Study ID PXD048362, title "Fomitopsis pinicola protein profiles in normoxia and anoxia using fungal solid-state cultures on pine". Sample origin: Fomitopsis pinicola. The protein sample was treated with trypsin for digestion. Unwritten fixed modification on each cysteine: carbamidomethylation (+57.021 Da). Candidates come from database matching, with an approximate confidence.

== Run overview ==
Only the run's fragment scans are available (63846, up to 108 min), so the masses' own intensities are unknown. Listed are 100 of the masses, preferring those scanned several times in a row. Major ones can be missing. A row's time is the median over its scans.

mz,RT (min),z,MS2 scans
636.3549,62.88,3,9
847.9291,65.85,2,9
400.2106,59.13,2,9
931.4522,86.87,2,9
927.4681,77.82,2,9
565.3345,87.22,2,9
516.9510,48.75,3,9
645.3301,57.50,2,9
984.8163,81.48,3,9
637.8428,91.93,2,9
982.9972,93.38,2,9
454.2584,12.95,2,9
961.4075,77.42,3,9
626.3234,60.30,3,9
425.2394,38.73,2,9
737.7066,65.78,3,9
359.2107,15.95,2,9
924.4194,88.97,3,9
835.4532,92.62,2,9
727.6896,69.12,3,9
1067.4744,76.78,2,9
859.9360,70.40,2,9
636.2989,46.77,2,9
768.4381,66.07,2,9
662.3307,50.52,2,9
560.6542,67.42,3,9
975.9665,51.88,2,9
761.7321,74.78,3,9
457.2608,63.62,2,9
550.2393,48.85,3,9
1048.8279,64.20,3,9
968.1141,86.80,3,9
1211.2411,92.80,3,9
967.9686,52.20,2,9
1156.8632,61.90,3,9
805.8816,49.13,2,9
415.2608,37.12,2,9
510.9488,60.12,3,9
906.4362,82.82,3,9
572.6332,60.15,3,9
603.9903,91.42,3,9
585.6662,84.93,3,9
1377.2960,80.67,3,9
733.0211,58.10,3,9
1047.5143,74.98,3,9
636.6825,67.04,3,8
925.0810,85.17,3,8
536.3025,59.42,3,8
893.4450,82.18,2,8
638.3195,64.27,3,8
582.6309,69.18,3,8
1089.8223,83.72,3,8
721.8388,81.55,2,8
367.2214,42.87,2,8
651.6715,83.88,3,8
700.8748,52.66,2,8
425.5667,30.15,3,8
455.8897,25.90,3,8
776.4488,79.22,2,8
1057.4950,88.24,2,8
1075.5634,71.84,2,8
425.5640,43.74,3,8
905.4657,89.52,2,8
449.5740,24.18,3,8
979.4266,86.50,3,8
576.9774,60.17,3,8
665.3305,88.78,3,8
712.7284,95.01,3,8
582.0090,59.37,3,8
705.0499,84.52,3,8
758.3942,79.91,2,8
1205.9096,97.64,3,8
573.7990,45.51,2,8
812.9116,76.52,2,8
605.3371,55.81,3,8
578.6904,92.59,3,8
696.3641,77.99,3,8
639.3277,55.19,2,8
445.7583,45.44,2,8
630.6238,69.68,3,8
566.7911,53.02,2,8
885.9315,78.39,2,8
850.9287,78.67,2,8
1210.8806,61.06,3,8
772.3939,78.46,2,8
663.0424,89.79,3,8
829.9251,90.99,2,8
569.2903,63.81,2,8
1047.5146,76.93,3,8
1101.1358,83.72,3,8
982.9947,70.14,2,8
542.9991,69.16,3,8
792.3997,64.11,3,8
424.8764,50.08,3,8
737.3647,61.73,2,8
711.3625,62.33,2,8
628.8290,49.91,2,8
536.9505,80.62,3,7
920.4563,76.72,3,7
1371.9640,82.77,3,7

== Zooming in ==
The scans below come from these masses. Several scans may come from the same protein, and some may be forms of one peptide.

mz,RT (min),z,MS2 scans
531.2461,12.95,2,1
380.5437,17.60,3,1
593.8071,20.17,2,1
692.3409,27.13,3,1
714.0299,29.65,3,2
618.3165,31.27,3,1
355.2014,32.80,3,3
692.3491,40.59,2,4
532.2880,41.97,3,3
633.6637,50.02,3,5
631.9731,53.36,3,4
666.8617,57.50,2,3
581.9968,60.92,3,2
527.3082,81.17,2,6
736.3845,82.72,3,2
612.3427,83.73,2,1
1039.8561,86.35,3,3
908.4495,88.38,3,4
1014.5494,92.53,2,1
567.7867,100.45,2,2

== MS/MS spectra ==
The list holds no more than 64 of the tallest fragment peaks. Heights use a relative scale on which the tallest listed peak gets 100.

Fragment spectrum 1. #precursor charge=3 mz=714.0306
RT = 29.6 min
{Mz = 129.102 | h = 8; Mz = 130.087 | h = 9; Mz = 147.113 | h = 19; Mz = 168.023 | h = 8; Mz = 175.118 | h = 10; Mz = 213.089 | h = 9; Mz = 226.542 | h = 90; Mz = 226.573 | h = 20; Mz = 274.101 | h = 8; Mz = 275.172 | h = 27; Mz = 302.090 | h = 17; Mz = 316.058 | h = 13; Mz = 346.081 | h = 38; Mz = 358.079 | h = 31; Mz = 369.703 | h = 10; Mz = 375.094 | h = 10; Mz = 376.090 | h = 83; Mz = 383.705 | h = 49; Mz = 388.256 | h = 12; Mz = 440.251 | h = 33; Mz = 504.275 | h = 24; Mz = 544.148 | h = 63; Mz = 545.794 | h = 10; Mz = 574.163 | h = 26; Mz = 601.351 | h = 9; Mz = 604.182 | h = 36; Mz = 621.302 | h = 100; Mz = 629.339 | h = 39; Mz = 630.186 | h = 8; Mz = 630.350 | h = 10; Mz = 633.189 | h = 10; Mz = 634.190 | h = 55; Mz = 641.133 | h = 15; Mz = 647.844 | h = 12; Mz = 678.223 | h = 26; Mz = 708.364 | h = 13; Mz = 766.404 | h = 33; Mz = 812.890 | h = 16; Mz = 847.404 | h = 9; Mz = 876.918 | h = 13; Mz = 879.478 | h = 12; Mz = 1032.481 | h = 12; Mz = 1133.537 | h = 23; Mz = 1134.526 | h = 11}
Interpreted peaks: y1 +K (147.113), y3 +GA (275.172), y4 +I (388.256), y6 +NQ (630.350), y8 +CG (847.404), y10 +GQ (1032.481), y11 +T (1133.537), b5 (629.339), b6 +H (766.404), b6^2 (383.705), b7 +L (879.478), b7^2 (440.251), b8^2 +Q (504.275), b14^2 (812.890), b15^2 +Q (876.918), y1-18 (129.102), y1-17 (130.087), b9-18^2 (545.794), a5 (601.351), parent-17^3 (708.364)
Suggested sequence: MREIVHLQTGQCGNQIGAK - 99%
Source protein: Tubulin beta chain (FOMPIDRAFT_1025416, S8DUQ8, Fomitopsis schrenkii)

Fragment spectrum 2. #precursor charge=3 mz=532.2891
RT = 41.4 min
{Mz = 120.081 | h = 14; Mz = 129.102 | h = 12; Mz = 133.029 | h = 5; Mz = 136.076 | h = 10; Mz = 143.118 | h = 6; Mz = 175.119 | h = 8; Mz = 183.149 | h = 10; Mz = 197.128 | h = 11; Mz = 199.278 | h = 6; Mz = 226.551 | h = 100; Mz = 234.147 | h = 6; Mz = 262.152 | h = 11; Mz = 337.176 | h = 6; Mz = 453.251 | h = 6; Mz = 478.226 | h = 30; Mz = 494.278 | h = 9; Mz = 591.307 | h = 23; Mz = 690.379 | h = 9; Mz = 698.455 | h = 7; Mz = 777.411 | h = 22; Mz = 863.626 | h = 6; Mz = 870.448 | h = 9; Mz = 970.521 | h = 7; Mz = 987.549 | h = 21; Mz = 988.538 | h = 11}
Interpreted peaks: y1 +R (175.119), y2 +S (262.152), y4 +SE (478.226), y5 +L (591.307), y6 +V (690.379), y7 +S (777.411), y9 +PL (987.549), y9^2 (494.278), b8^2 (453.251), y6-17^2 (337.176), y9-17 (970.521)
Suggested sequence: QLQTHPLSVLSESR - 99%
Source protein: XPG-I domain-containing protein (FOMPIDRAFT_1059005, S8FXY2, Fomitopsis schrenkii)

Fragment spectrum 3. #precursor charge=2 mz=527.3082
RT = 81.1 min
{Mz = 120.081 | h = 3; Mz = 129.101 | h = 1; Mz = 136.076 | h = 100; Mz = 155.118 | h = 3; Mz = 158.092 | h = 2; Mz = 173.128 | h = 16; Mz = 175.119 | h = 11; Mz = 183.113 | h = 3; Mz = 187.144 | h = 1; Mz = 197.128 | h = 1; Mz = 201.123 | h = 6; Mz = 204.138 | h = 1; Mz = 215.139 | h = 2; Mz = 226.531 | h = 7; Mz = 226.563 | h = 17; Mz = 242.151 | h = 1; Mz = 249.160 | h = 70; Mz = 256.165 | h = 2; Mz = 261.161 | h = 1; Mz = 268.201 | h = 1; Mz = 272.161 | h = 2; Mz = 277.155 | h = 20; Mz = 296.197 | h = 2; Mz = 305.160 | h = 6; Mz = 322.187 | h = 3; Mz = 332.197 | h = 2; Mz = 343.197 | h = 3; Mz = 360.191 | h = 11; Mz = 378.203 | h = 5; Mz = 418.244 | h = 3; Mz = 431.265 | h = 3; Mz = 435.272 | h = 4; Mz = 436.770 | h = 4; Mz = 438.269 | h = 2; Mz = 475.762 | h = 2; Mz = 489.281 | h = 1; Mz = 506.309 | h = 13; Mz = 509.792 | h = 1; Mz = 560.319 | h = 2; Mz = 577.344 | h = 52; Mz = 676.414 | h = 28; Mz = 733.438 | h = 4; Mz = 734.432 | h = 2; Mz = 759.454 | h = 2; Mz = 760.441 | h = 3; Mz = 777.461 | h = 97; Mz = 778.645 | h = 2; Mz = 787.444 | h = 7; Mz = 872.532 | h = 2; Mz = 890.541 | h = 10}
Interpreted peaks: y1 +R (175.119), y2 +F (322.187), y3 +L (435.272), y4 +A (506.309), y5 +A (577.344), y6 +V (676.414), y7 +T (777.461), y8 +L (890.541), b2 +YL (277.155), b3 +T (378.203), y1-17 (158.092), y2-17 (305.160), y3-17 (418.244), y4-17 (489.281), y5-17 (560.319), y7-18 (759.454), y7-17 (760.441), y8-18 (872.532), y8-18^2 (436.770), b3-18 (360.191), a2 (249.160), int. TV-28 (173.128), int. TV-18 (183.113), int. LT-28 (187.144), int. LT-18 (197.128), int. TV (201.123), int. LT (215.139), int. VAA (242.151), int. AAL (256.165), int. LF (261.161), int. TVA (272.161), int. ALF (332.197), int. TVAA (343.197), Imm-F (120.081), Imm-Y (136.076)
Suggested sequence: YLTVAALFR - 99%
Source protein: Tubulin beta chain (FOMPIDRAFT_1025416, S8DUQ8, Fomitopsis schrenkii)

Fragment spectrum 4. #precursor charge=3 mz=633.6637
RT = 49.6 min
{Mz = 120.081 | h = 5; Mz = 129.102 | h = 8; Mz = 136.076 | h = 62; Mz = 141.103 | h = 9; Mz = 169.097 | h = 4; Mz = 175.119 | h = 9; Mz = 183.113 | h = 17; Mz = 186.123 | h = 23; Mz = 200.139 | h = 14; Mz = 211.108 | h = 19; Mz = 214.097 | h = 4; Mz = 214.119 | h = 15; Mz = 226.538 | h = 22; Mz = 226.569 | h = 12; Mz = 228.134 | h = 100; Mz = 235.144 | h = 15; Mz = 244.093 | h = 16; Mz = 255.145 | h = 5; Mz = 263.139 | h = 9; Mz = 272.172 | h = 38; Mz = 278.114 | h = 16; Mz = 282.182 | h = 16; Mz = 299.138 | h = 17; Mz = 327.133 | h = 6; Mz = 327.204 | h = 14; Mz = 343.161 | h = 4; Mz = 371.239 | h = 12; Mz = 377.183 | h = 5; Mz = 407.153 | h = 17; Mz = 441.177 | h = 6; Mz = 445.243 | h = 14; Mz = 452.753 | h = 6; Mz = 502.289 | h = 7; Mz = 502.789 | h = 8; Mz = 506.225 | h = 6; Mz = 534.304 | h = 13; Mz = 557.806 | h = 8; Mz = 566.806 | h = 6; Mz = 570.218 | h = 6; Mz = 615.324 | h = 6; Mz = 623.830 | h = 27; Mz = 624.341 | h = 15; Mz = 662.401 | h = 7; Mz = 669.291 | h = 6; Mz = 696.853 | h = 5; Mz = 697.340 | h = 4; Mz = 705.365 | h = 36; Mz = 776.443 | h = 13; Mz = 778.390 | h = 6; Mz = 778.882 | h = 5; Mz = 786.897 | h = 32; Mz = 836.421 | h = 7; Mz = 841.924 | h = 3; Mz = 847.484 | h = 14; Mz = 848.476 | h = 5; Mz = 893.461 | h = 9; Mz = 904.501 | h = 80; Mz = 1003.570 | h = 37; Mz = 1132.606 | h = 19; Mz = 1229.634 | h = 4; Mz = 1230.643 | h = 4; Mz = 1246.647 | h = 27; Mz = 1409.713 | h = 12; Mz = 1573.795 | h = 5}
Interpreted peaks: y1 +R (175.119), y2 +P (272.172), y3 +V (371.239), y3^2 (186.123), y4 +Y (534.304), y5 +K (662.401), y6 +N (776.443), y7 +A (847.484), y8 +G (904.501), y8^2 (452.753), y9 +V (1003.570), y9^2 (502.289), y10 +E (1132.606), y10^2 (566.806), y11 +N (1246.647), y11^2 (623.830), y12 +Y (1409.713), y12^2 (705.365), y13^2 +Y (786.897), y14^2 +V (836.421), y15^2 +N (893.461), b2 +IN (228.134), b3 +V (327.204), y2-17 (255.145), y10-18^2 (557.806), y11-17 (1229.634), y11-17^2 (615.324), y12-17^2 (696.853), y13-17^2 (778.390), b2-17 (211.108), a2 (200.139), int. NV (214.119), int. VY-28 (235.144), int. NE (244.093), int. VY (263.139), int. YN (278.114), int. YY-28 (299.138), int. YY (327.133), int. NEV (343.161), int. NVY (377.183), int. YNE (407.153), int. YYN (441.177), int. YNEV (506.225), int. YYNE (570.218), Imm-Y (136.076), y9^2 isotope (502.789), y11-17 isotope (1230.643)
Suggested sequence: INVYYNEVGANKYVPR - 99%
Source protein: Tubulin beta chain (FOMPIDRAFT_1025416, S8DUQ8, Fomitopsis schrenkii)

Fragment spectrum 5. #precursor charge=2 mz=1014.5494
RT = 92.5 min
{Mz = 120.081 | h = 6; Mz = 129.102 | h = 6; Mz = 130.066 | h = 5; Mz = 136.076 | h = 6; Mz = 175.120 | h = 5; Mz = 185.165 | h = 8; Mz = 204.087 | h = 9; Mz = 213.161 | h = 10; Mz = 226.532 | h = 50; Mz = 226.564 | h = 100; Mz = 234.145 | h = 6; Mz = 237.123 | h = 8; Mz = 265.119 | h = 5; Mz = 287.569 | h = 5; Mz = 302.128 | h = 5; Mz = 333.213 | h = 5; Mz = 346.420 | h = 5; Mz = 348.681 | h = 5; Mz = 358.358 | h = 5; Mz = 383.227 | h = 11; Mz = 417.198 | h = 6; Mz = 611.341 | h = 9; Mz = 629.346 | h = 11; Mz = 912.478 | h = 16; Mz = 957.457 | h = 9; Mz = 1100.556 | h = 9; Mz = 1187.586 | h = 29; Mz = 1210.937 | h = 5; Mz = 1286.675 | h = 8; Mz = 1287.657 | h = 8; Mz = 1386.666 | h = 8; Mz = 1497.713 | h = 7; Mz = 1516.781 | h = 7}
Interpreted peaks: y2 +SK (234.145), y3 +V (333.213), y8 (912.478), y10 +ST (1100.556), y11 +S (1187.586), y12 +V (1286.675), b2 +VI (213.161), b6 (629.346), y1-18 (129.102), b4-18 (383.227), b6-18 (611.341), a2 (185.165), int. TSID (417.198), Imm-F (120.081)
Suggested sequence: VITSIDLVSSTPTFSFVSK - 90%
Source protein: XPG-I domain-containing protein (FOMPIDRAFT_1059005, S8FXY2, Fomitopsis schrenkii)

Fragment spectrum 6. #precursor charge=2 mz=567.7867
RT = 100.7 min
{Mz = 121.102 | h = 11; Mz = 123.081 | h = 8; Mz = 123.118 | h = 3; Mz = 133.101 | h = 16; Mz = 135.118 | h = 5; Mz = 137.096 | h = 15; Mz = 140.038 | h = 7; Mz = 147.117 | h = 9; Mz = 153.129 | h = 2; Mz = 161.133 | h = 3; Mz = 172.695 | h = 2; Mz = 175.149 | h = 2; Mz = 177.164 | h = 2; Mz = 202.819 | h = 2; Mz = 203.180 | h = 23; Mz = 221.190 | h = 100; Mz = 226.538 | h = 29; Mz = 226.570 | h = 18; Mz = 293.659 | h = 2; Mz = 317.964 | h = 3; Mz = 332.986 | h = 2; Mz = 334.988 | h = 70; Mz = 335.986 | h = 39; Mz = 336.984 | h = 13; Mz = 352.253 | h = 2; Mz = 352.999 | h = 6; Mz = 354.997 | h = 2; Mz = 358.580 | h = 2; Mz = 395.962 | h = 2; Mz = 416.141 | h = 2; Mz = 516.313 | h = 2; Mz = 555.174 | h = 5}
Interpreted peaks: none
Suggested sequence: none found

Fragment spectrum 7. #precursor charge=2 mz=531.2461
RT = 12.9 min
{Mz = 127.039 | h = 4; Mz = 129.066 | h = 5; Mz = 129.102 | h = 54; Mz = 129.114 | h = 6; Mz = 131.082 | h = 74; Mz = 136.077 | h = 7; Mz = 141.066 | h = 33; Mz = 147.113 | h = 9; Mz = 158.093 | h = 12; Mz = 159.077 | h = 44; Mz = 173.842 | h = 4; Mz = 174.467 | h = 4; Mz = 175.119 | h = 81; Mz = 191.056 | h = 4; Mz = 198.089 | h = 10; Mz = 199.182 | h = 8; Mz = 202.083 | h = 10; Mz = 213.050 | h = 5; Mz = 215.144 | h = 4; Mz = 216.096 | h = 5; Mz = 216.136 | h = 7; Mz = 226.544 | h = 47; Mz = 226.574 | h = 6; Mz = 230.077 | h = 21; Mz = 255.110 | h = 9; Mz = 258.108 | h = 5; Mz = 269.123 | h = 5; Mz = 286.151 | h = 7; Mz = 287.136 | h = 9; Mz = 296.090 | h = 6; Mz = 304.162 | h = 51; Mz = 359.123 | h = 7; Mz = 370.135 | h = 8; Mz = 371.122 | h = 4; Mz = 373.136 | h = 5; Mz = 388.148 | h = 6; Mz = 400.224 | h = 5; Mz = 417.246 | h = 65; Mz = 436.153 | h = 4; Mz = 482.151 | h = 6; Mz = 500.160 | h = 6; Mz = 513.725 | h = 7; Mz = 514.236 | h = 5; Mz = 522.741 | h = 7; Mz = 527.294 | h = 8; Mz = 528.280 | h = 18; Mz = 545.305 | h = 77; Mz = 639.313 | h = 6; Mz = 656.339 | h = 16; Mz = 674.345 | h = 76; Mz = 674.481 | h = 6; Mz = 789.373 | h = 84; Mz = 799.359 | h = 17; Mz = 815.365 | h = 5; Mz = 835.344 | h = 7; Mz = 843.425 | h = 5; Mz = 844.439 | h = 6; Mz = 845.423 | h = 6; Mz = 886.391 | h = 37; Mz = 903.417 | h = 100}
Interpreted peaks: y1 +R (175.119), y2 +E (304.162), y3 +L (417.246), y4 +Q (545.305), y5 +E (674.345), y6 +D (789.373), y7 +N (903.417), b2 +GT (159.077), b4 +ND (388.148), y1-17 (158.093), y2-18 (286.151), y2-17 (287.136), y3-17 (400.224), y4-18 (527.294), y4-17 (528.280), y5-18 (656.339), y7-17 (886.391), b2-18 (141.066), b3-18 (255.110), b4-18 (370.135), b4-17 (371.122), b5-17 (500.160), a2 (131.082), int. TN-18 (198.089), int. ND-28 (202.083), int. TN (216.096), int. ND (230.077), int. EQ (258.108), int. NDE (359.123), int. DEQ (373.136), Imm-R (129.114)
Suggested sequence: GTNDEQLER - 99%
Source protein: Tubulin beta chain (FOMPIDRAFT_1025416, S8DUQ8, Fomitopsis schrenkii)

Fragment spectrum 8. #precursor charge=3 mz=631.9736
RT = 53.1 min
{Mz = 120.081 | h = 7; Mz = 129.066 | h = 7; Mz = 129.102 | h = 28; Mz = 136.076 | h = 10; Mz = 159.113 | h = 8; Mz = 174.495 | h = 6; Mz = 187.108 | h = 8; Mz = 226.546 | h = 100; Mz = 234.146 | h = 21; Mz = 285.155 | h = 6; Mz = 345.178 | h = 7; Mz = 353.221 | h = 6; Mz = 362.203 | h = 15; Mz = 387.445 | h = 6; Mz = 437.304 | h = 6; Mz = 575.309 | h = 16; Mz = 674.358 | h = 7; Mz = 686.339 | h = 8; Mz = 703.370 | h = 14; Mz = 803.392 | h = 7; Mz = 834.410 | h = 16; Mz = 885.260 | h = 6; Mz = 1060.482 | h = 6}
Interpreted peaks: y2 +SK (234.146), y3 +Q (362.203), y5 +NV (575.309), y6 +Q (703.370), y7 +M (834.410), b2 +VS (187.108), b6 (674.358), b7 +E (803.392), b9 +EQ (1060.482), y1-18 (129.102), y3-17 (345.178), y6-17 (686.339), a2 (159.113)
Suggested sequence: VSMKEVEEQMQNVQSK - 99%
Source protein: Tubulin beta chain (FOMPIDRAFT_1025416, S8DUQ8, Fomitopsis schrenkii)

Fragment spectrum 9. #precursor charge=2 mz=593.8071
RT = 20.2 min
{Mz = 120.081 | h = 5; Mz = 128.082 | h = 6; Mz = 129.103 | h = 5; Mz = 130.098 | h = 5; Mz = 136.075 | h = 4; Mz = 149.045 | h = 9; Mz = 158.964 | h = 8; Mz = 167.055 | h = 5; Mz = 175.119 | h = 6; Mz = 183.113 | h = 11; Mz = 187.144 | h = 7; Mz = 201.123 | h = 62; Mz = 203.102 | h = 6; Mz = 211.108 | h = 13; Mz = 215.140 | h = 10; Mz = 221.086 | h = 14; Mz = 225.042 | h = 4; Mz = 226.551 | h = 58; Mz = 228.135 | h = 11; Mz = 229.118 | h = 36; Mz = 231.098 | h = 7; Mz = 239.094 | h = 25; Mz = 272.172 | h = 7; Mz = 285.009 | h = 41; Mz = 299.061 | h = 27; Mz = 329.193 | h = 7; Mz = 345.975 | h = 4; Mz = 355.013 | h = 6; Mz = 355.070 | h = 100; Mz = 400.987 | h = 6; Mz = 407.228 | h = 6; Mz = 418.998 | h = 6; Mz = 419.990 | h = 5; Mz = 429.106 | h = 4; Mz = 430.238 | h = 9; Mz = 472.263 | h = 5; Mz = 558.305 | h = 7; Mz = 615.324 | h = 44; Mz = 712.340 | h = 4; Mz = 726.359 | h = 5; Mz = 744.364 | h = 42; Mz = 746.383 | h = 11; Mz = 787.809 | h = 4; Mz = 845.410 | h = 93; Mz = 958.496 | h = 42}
Interpreted peaks: y1 +R (175.119), y2 +P (272.172), y3 +G (329.193), y4 +T (430.238), y5 +Q (558.305), y6 +G (615.324), y7 +E (744.364), y8 +T (845.410), y9 +I (958.496), b2 +EV (229.118), y7-18 (726.359), b2-18 (211.108), a2 (201.123), int. IT-28 (187.144), int. TE-28 (203.102), int. IT (215.140), int. TE (231.098)
Suggested sequence: EVITEGQTGPR - 99%
Source protein: XPG-I domain-containing protein (FOMPIDRAFT_1059005, S8FXY2, Fomitopsis schrenkii)

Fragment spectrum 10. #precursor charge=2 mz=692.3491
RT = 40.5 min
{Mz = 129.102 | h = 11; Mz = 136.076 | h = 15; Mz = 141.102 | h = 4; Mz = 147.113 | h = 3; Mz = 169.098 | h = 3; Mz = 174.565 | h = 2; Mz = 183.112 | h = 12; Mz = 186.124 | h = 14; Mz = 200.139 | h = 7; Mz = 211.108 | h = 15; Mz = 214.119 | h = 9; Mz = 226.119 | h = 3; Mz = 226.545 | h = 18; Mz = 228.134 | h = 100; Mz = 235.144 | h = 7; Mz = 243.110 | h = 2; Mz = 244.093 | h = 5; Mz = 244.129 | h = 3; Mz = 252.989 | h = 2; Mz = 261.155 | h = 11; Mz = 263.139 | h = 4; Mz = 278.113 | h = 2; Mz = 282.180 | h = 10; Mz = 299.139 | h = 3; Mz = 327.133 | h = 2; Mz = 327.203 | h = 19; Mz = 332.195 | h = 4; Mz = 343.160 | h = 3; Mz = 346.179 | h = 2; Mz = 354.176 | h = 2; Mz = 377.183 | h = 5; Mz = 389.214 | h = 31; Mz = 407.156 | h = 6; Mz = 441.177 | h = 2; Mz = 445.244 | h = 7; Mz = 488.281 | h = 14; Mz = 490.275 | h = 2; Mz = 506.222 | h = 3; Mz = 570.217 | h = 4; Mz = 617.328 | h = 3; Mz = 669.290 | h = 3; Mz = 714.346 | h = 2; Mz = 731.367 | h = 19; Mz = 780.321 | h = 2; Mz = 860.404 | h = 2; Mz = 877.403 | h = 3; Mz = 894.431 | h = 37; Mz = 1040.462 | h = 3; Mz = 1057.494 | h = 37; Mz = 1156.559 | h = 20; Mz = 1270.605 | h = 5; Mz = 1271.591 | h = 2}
Compared with scan 4, this peptide measures about 515.29 Da lighter. Shared peaks include that scan's b2 and b3. Shifted by that mass: scan 4's y5 to 147.113 (y1 here), y6 to 261.155 (y2 here), y7 to 332.195 (y3 here), y8 to 389.214 (y4 here), y9 to 488.281 (y5 here).
Interpreted peaks: y1 +K (147.113), y2 +N (261.155), y3 +A (332.195), y4 +G (389.214), y5 +V (488.281), y6 +E (617.328), y7 +N (731.367), y8 +Y (894.431), y9 +Y (1057.494), y10 +V (1156.559), y11 +N (1270.605), b2 +IN (228.134), b3 +V (327.203), y1-18 (129.102), y2-17 (244.129), y7-17 (714.346), y8-17 (877.403), y9-17 (1040.462), b2-17 (211.108), a2 (200.139), int. NV-28 (186.124), int. NV (214.119), int. VY-28 (235.144), int. GAN (243.110), int. NE (244.093), int. VY (263.139), int. YN (278.113), int. YY-28 (299.139), int. YY (327.133), int. NEV (343.160), int. NVY (377.183), int. YNE (407.156), int. YYN (441.177), int. YNEV (506.222), int. YYNE (570.217), Imm-Y (136.076)
Suggested sequence: INVYYNEVGANK - 99%
Source protein: Tubulin beta chain (FOMPIDRAFT_1025416, S8DUQ8, Fomitopsis schrenkii)

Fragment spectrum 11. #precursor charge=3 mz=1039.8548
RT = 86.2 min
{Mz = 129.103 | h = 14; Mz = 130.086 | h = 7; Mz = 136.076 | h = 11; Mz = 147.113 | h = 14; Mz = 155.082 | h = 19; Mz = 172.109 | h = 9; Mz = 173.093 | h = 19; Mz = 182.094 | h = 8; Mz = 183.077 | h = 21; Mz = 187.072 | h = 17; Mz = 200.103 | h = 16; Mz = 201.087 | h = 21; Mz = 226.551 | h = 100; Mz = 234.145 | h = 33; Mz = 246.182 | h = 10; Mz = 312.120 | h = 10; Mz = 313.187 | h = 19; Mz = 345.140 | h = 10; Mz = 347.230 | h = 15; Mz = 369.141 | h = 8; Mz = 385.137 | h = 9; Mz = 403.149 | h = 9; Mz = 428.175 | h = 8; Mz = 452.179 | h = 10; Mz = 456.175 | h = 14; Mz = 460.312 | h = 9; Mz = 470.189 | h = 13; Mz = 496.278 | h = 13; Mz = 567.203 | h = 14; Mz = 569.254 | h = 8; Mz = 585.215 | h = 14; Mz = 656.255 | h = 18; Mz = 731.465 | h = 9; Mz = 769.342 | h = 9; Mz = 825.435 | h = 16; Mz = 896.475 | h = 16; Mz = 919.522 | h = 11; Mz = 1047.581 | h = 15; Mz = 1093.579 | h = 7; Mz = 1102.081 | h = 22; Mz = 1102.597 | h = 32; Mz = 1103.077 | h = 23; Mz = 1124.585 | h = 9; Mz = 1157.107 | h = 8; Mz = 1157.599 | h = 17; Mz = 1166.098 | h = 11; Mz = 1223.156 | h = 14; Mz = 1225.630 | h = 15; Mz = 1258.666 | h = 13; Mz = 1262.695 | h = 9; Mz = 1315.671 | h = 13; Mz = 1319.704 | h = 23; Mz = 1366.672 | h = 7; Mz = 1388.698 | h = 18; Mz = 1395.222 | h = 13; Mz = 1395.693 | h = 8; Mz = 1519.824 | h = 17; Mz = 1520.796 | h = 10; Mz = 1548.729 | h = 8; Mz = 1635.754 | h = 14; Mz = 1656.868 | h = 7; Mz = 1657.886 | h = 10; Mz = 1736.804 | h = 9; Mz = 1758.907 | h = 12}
Interpreted peaks: y1 +K (147.113), y2 +S (234.145), y3 +I (347.230), y4 +L (460.312), y7 +GTL (731.465), y9 +GM (919.522), y11 +GA (1047.581), y14 +GGT (1262.695), y15 +G (1319.704), y17 +SL (1519.824), y18 +H (1656.868), y23^2 (1102.081), y24^2 +Q (1166.098), y27^2 +DAL (1315.671), b2 +EA (201.087), y1-18 (129.103), y1-17 (130.086), y23-17^2 (1093.579), y24-18^2 (1157.107), y24-17^2 (1157.599), b2-18 (183.077), b3-18 (312.120), b4-18 (369.141), b5-18 (470.189), b6-18 (585.215), b7-18 (656.255), b8-18 (769.342), a2 (173.093), int. EG (187.072), int. ALQ (313.187), int. GTDA (345.140), int. EGTD (403.149)
Suggested sequence: EAEGTDALQGFQITHSLGGGTGAGMGTLLISK - 90%
Source protein: Tubulin beta chain (FOMPIDRAFT_1025416, S8DUQ8, Fomitopsis schrenkii)

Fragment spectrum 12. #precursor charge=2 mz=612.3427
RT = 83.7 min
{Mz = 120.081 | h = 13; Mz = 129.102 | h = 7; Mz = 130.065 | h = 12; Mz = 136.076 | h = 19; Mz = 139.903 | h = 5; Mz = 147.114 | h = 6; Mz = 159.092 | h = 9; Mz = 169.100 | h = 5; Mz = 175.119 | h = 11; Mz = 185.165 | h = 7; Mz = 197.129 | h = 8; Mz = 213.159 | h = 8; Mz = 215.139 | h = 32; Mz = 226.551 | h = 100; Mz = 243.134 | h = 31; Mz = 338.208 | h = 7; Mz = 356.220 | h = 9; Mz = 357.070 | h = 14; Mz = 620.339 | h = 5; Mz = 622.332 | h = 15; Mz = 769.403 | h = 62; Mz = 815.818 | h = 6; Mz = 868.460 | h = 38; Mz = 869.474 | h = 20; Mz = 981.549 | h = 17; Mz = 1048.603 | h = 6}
Interpreted peaks: y1 +R (175.119), y5 (622.332), y6 +F (769.403), y7 +V (868.460), y8 +L (981.549), b2 +EL (243.134), b3 +L (356.220), b3-18 (338.208), a2 (215.139), int. LV-28 (185.165), int. LV (213.159), Imm-F (120.081)
Suggested sequence: ELLVFNSFVR - 99%
Source protein: XPG-I domain-containing protein (FOMPIDRAFT_1059005, S8FXY2, Fomitopsis schrenkii)

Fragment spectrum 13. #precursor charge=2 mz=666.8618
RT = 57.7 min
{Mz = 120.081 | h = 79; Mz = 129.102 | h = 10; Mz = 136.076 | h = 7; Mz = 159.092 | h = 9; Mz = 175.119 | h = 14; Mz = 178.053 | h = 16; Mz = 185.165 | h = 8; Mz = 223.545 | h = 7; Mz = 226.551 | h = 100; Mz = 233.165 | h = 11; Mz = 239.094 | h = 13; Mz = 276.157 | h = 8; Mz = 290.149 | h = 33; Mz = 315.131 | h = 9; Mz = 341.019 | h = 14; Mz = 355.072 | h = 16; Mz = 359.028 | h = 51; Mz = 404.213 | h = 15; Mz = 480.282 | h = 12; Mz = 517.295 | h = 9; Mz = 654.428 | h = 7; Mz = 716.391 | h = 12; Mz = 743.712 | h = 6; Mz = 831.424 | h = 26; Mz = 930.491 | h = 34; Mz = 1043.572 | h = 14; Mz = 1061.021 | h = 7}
Interpreted peaks: y2 +EK (276.157), y3 +Q (404.213), y4 +I (517.295), y6 +QA (716.391), y7 +D (831.424), y8 +V (930.491), y9 +L (1043.572), b3 +AAF (290.149), y1-18 (129.102), int. DQA (315.131), Imm-F (120.081)
Suggested sequence: AAFLVDQAIQEK - 99%
Source protein: Prohibitin (FOMPIDRAFT_1021463, S8G4B0, Fomitopsis schrenkii)

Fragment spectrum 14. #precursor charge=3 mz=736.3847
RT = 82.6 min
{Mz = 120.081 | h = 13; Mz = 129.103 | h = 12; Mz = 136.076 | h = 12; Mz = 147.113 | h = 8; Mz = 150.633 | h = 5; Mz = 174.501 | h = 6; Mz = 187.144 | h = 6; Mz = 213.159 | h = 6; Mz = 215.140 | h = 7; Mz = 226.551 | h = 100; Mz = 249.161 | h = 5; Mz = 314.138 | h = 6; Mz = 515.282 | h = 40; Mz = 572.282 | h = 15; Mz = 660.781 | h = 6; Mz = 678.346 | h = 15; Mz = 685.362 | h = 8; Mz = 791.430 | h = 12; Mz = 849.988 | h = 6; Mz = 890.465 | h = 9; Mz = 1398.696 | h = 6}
Interpreted peaks: y1 +K (147.113), y5 (515.282), y6 +Y (678.346), y7 +L (791.430), b5 (572.282), b6 +I (685.362), y1-18 (129.103), b13-18 (1398.696), int. TL-28 (187.144), int. TL (215.140), Imm-F (120.081), Imm-Y (136.076)
Suggested sequence: SYIHAIFGPTDTLLYPGVDK - 90%
Source protein: XPG-I domain-containing protein (FOMPIDRAFT_1059005, S8FXY2, Fomitopsis schrenkii)

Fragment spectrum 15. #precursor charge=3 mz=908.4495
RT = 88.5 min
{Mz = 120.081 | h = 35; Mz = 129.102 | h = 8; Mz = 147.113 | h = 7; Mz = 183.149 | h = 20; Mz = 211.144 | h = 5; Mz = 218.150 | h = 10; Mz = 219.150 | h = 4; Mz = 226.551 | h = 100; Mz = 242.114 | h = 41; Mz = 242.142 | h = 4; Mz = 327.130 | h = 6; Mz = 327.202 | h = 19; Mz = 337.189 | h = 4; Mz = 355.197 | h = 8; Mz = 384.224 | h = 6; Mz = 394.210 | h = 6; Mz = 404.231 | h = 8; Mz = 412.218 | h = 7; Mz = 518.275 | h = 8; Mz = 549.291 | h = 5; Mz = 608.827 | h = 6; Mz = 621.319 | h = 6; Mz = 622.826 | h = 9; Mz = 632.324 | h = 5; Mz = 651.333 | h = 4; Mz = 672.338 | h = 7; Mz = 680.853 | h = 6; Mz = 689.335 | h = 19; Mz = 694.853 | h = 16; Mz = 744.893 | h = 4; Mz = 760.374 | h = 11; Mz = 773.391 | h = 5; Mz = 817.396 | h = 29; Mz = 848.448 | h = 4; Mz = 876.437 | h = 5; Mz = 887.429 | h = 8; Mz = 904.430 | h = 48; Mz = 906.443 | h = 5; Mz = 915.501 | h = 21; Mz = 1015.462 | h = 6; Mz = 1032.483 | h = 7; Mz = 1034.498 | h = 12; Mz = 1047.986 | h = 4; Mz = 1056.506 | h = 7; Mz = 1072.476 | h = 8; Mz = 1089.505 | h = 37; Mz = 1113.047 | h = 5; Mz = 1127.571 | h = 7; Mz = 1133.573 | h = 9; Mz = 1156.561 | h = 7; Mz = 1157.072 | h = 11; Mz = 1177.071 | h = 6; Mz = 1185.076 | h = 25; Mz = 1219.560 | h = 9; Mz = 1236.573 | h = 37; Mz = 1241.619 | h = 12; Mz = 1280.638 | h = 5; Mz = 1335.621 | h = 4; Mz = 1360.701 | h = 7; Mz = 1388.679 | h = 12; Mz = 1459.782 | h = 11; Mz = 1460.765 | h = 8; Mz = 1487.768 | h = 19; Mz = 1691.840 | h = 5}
Interpreted peaks: y1 +K (147.113), y2 +A (218.150), y3 +W (404.231), y4 +N (518.275), y5 +N (632.324), y6 +G (689.335), y7 +A (760.374), y8 +G (817.396), y9 +S (904.430), y10 +Q (1032.483), y11 +G (1089.505), y12 +F (1236.573), y19^2 (1056.506), y20^2 +L (1113.047), y21^2 +S (1156.561), y22^2 +G (1185.076), b3 +SGP (242.114), b4 +L (355.197), b5 +G (412.218), b9 (915.501), b11 +PD (1127.571), b12 +N (1241.619), b12^2 (621.319), b13 +F (1388.679), b13^2 (694.853), b14 +V (1487.768), b16 +FG (1691.840), y1-18 (129.102), y10-17 (1015.462), y11-17 (1072.476), y12-17 (1219.560), y19-17^2 (1047.986), b4-18 (337.189), b5-18 (394.210), a4 (327.202), a5 (384.224), a13 (1360.701), int. PL-28 (183.149), int. PL (211.144), int. PDN (327.130), Imm-F (120.081), y21^2 isotope (1157.072)
Suggested sequence: SGPLGSLFRPDNFVFGQSGAGNNWAK - 99%
Source protein: Tubulin beta chain (FOMPIDRAFT_1025416, S8DUQ8, Fomitopsis schrenkii)

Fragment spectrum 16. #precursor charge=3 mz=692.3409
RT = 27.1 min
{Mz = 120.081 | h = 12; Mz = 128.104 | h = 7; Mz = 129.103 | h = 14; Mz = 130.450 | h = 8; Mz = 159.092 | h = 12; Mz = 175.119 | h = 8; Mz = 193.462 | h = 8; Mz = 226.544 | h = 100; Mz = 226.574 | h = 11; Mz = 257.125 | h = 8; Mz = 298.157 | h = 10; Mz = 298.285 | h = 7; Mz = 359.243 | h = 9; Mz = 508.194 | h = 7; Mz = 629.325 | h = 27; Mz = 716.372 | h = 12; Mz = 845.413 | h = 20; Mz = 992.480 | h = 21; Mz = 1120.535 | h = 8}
Interpreted peaks: y1 +R (175.119), y3 +AI (359.243), y6 +QND (716.372), y7 +E (845.413), y8 +F (992.480), y9 +Q (1120.535), b2-17 (298.157), Imm-F (120.081), Imm-W (159.092)
Suggested sequence: WKQQQQQQFEQNDAIR - 90%
Source protein: XPG-I domain-containing protein (FOMPIDRAFT_1059005, S8FXY2, Fomitopsis schrenkii)

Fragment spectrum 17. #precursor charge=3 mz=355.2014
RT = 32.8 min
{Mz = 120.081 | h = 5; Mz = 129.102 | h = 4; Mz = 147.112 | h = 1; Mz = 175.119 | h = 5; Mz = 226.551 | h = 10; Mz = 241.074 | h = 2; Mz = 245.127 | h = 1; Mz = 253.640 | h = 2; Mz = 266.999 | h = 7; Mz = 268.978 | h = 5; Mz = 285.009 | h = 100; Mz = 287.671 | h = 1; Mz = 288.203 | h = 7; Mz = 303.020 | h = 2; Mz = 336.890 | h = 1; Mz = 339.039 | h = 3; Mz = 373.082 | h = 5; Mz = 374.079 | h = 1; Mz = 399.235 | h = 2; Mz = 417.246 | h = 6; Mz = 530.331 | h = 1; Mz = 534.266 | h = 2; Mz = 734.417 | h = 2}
Interpreted peaks: y1 +R (175.119), y2 +L (288.203), y3 +E (417.246), y4 +L (530.331), y6 +GF (734.417), b5 (534.266), y3-18 (399.235), Imm-F (120.081)
Suggested sequence: SNKGFLELR - 99%
Source protein: Prohibitin (FOMPIDRAFT_1021463, S8G4B0, Fomitopsis schrenkii)

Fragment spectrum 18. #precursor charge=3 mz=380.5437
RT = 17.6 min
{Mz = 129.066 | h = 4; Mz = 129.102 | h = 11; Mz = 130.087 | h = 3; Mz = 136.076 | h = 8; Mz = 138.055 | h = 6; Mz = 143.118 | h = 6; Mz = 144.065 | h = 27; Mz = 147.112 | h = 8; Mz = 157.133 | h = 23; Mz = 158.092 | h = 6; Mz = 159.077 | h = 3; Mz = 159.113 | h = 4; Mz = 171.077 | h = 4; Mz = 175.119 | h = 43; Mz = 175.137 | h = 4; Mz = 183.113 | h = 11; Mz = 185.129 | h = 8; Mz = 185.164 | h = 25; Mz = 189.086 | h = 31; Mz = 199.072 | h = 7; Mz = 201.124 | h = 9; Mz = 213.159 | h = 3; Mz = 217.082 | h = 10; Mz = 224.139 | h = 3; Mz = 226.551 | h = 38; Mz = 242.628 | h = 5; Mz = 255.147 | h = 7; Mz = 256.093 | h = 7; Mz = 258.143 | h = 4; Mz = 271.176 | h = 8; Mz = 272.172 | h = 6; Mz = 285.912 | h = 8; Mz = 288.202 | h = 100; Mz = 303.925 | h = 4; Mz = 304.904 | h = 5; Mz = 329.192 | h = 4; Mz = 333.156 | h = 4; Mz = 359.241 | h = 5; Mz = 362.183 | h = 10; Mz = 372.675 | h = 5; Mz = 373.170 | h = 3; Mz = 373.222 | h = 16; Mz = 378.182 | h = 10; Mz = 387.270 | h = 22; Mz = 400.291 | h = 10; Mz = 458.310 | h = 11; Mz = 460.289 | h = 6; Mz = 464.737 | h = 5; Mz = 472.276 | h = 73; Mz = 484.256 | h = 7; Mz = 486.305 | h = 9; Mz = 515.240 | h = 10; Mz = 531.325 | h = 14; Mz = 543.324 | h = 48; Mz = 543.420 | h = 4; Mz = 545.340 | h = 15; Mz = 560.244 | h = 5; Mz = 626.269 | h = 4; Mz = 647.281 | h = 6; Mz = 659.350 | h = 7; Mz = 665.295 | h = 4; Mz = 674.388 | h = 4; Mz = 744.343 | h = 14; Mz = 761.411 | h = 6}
Interpreted peaks: y1 +R (175.119), y2 +L (288.202), y3 +V (387.270), y4 +A (458.310), y5 +S (545.340), y6 +E (674.388), y7 +S (761.411), y1-17 (158.092), y2-17 (271.176), b2-18 (224.139), b3-17 (362.183), int. SAV (258.143)
Suggested sequence: QLHSESAVLR - 99%
Source protein: XPG-I domain-containing protein (FOMPIDRAFT_1059005, S8FXY2, Fomitopsis schrenkii)

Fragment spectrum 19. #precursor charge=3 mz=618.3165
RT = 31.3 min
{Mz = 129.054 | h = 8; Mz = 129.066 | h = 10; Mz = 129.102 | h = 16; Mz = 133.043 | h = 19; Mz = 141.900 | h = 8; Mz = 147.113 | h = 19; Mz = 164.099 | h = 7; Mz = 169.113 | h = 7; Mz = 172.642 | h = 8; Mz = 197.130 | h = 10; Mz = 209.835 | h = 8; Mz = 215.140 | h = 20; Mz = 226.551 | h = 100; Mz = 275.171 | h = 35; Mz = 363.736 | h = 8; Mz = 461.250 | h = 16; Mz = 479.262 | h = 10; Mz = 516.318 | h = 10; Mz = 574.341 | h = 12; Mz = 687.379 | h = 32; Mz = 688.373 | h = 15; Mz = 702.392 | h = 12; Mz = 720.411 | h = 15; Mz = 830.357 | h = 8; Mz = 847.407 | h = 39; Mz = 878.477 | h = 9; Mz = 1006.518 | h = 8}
Compared with scan 1, this peptide measures about 287.14 Da lighter. Shared peaks include scan 1's y1, y3 and y8. Moved by the same mass: scan 1's b6 to 479.262 (b4 here).
Interpreted peaks: y1 +K (147.113), y3 +GA (275.171), y5 +QI (516.318), y7 +GN (687.379), y8 +C (847.407), b4 (479.262), b6 +LQ (720.411), b8 +TG (878.477), b9 +Q (1006.518), y1-18 (129.102), b4-18 (461.250), b5-18 (574.341), b6-18 (702.392), a2 (215.140), int. GA (129.066), Imm-C(cam) (133.043)
Suggested sequence: EIVHLQTGQCGNQIGAK - 99%
Source protein: Tubulin beta chain (FOMPIDRAFT_1025416, S8DUQ8, Fomitopsis schrenkii)

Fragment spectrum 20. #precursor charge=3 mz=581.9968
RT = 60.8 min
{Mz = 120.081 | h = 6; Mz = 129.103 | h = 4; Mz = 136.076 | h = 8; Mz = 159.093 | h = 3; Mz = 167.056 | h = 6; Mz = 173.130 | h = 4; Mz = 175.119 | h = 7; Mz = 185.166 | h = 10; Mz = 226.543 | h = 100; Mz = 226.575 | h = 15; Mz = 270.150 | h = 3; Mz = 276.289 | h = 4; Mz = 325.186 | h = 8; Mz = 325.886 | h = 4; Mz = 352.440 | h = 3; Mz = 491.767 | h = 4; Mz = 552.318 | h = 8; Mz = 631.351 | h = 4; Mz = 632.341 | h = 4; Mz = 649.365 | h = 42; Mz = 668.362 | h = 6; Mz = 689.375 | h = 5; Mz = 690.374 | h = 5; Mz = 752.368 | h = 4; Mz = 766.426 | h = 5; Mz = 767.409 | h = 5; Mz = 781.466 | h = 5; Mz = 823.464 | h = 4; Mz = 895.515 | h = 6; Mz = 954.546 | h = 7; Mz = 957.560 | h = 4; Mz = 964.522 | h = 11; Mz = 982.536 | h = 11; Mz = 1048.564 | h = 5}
Interpreted peaks: y1 +R (175.119), y4 +TIY (552.318), y5 +P (649.365), y5^2 (325.186), y13^2 (766.426), b6 (668.362), b7 +I (781.466), b8 +N (895.515), b9 +S (982.536), b9^2 (491.767), y5-18 (631.351), y5-17 (632.341), b9-18 (964.522), a2 (185.166), Imm-Y (136.076)
Suggested sequence: VLSRPDINSLPTIYR - 99%
Source protein: Prohibitin (FOMPIDRAFT_1021463, S8G4B0, Fomitopsis schrenkii)

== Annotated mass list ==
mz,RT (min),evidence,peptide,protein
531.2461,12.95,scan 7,GTNDEQLER,Tubulin beta chain (S8DUQ8)
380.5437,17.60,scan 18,QLHSESAVLR,XPG-I domain-containing protein (S8FXY2)
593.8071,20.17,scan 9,EVITEGQTGPR,XPG-I domain-containing protein (S8FXY2)
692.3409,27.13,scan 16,WKQQQQQQFEQNDAIR,XPG-I domain-containing protein (S8FXY2)
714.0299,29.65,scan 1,MREIVHLQTGQCGNQIGAK,Tubulin beta chain (S8DUQ8)
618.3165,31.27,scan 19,EIVHLQTGQCGNQIGAK,Tubulin beta chain (S8DUQ8)
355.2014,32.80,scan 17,SNKGFLELR,Prohibitin (S8G4B0)
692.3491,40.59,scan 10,INVYYNEVGANK,Tubulin beta chain (S8DUQ8)
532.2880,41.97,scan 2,QLQTHPLSVLSESR,XPG-I domain-containing protein (S8FXY2)
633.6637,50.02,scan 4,INVYYNEVGANKYVPR,Tubulin beta chain (S8DUQ8)
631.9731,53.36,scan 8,VSMKEVEEQMQNVQSK,Tubulin beta chain (S8DUQ8)
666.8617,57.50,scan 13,AAFLVDQAIQEK,Prohibitin (S8G4B0)
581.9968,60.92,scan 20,VLSRPDINSLPTIYR,Prohibitin (S8G4B0)
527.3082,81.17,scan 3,YLTVAALFR,Tubulin beta chain (S8DUQ8)
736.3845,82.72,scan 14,SYIHAIFGPTDTLLYPGVDK,XPG-I domain-containing protein (S8FXY2)
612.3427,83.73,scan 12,ELLVFNSFVR,XPG-I domain-containing protein (S8FXY2)
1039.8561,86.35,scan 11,EAEGTDALQGFQITHSLGGGTGAGMGTLLISK,Tubulin beta chain (S8DUQ8)
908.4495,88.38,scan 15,SGPLGSLFRPDNFVFGQSGAGNNWAK,Tubulin beta chain (S8DUQ8)
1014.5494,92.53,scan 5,VITSIDLVSSTPTFSFVSK,XPG-I domain-containing protein (S8FXY2)
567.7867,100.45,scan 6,unlabelled,-

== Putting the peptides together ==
- Scans 1, 3, 4, 7, 8, 10, 11, 15 and 19: 9 peptides of Tubulin beta chain (FOMPIDRAFT_1025416, S8DUQ8, Fomitopsis schrenkii). These scans cover residues 1-19, 38-62, 78-103, 123-154, 310-318 and 321-336 of its 445 residues.
- Scans 2, 5, 9, 12, 14, 16 and 18: 7 peptides of XPG-I domain-containing protein (FOMPIDRAFT_1059005, S8FXY2, Fomitopsis schrenkii). These scans cover residues 15-28, 92-107, 174-212, 392-402, 615-624 and 740-749 of its 767 residues.
- Scans 13, 17 and 20: 3 peptides of Prohibitin (FOMPIDRAFT_1021463, S8G4B0, Fomitopsis schrenkii). These scans cover residues 122-136, 224-235 and 258-266 of its 309 residues.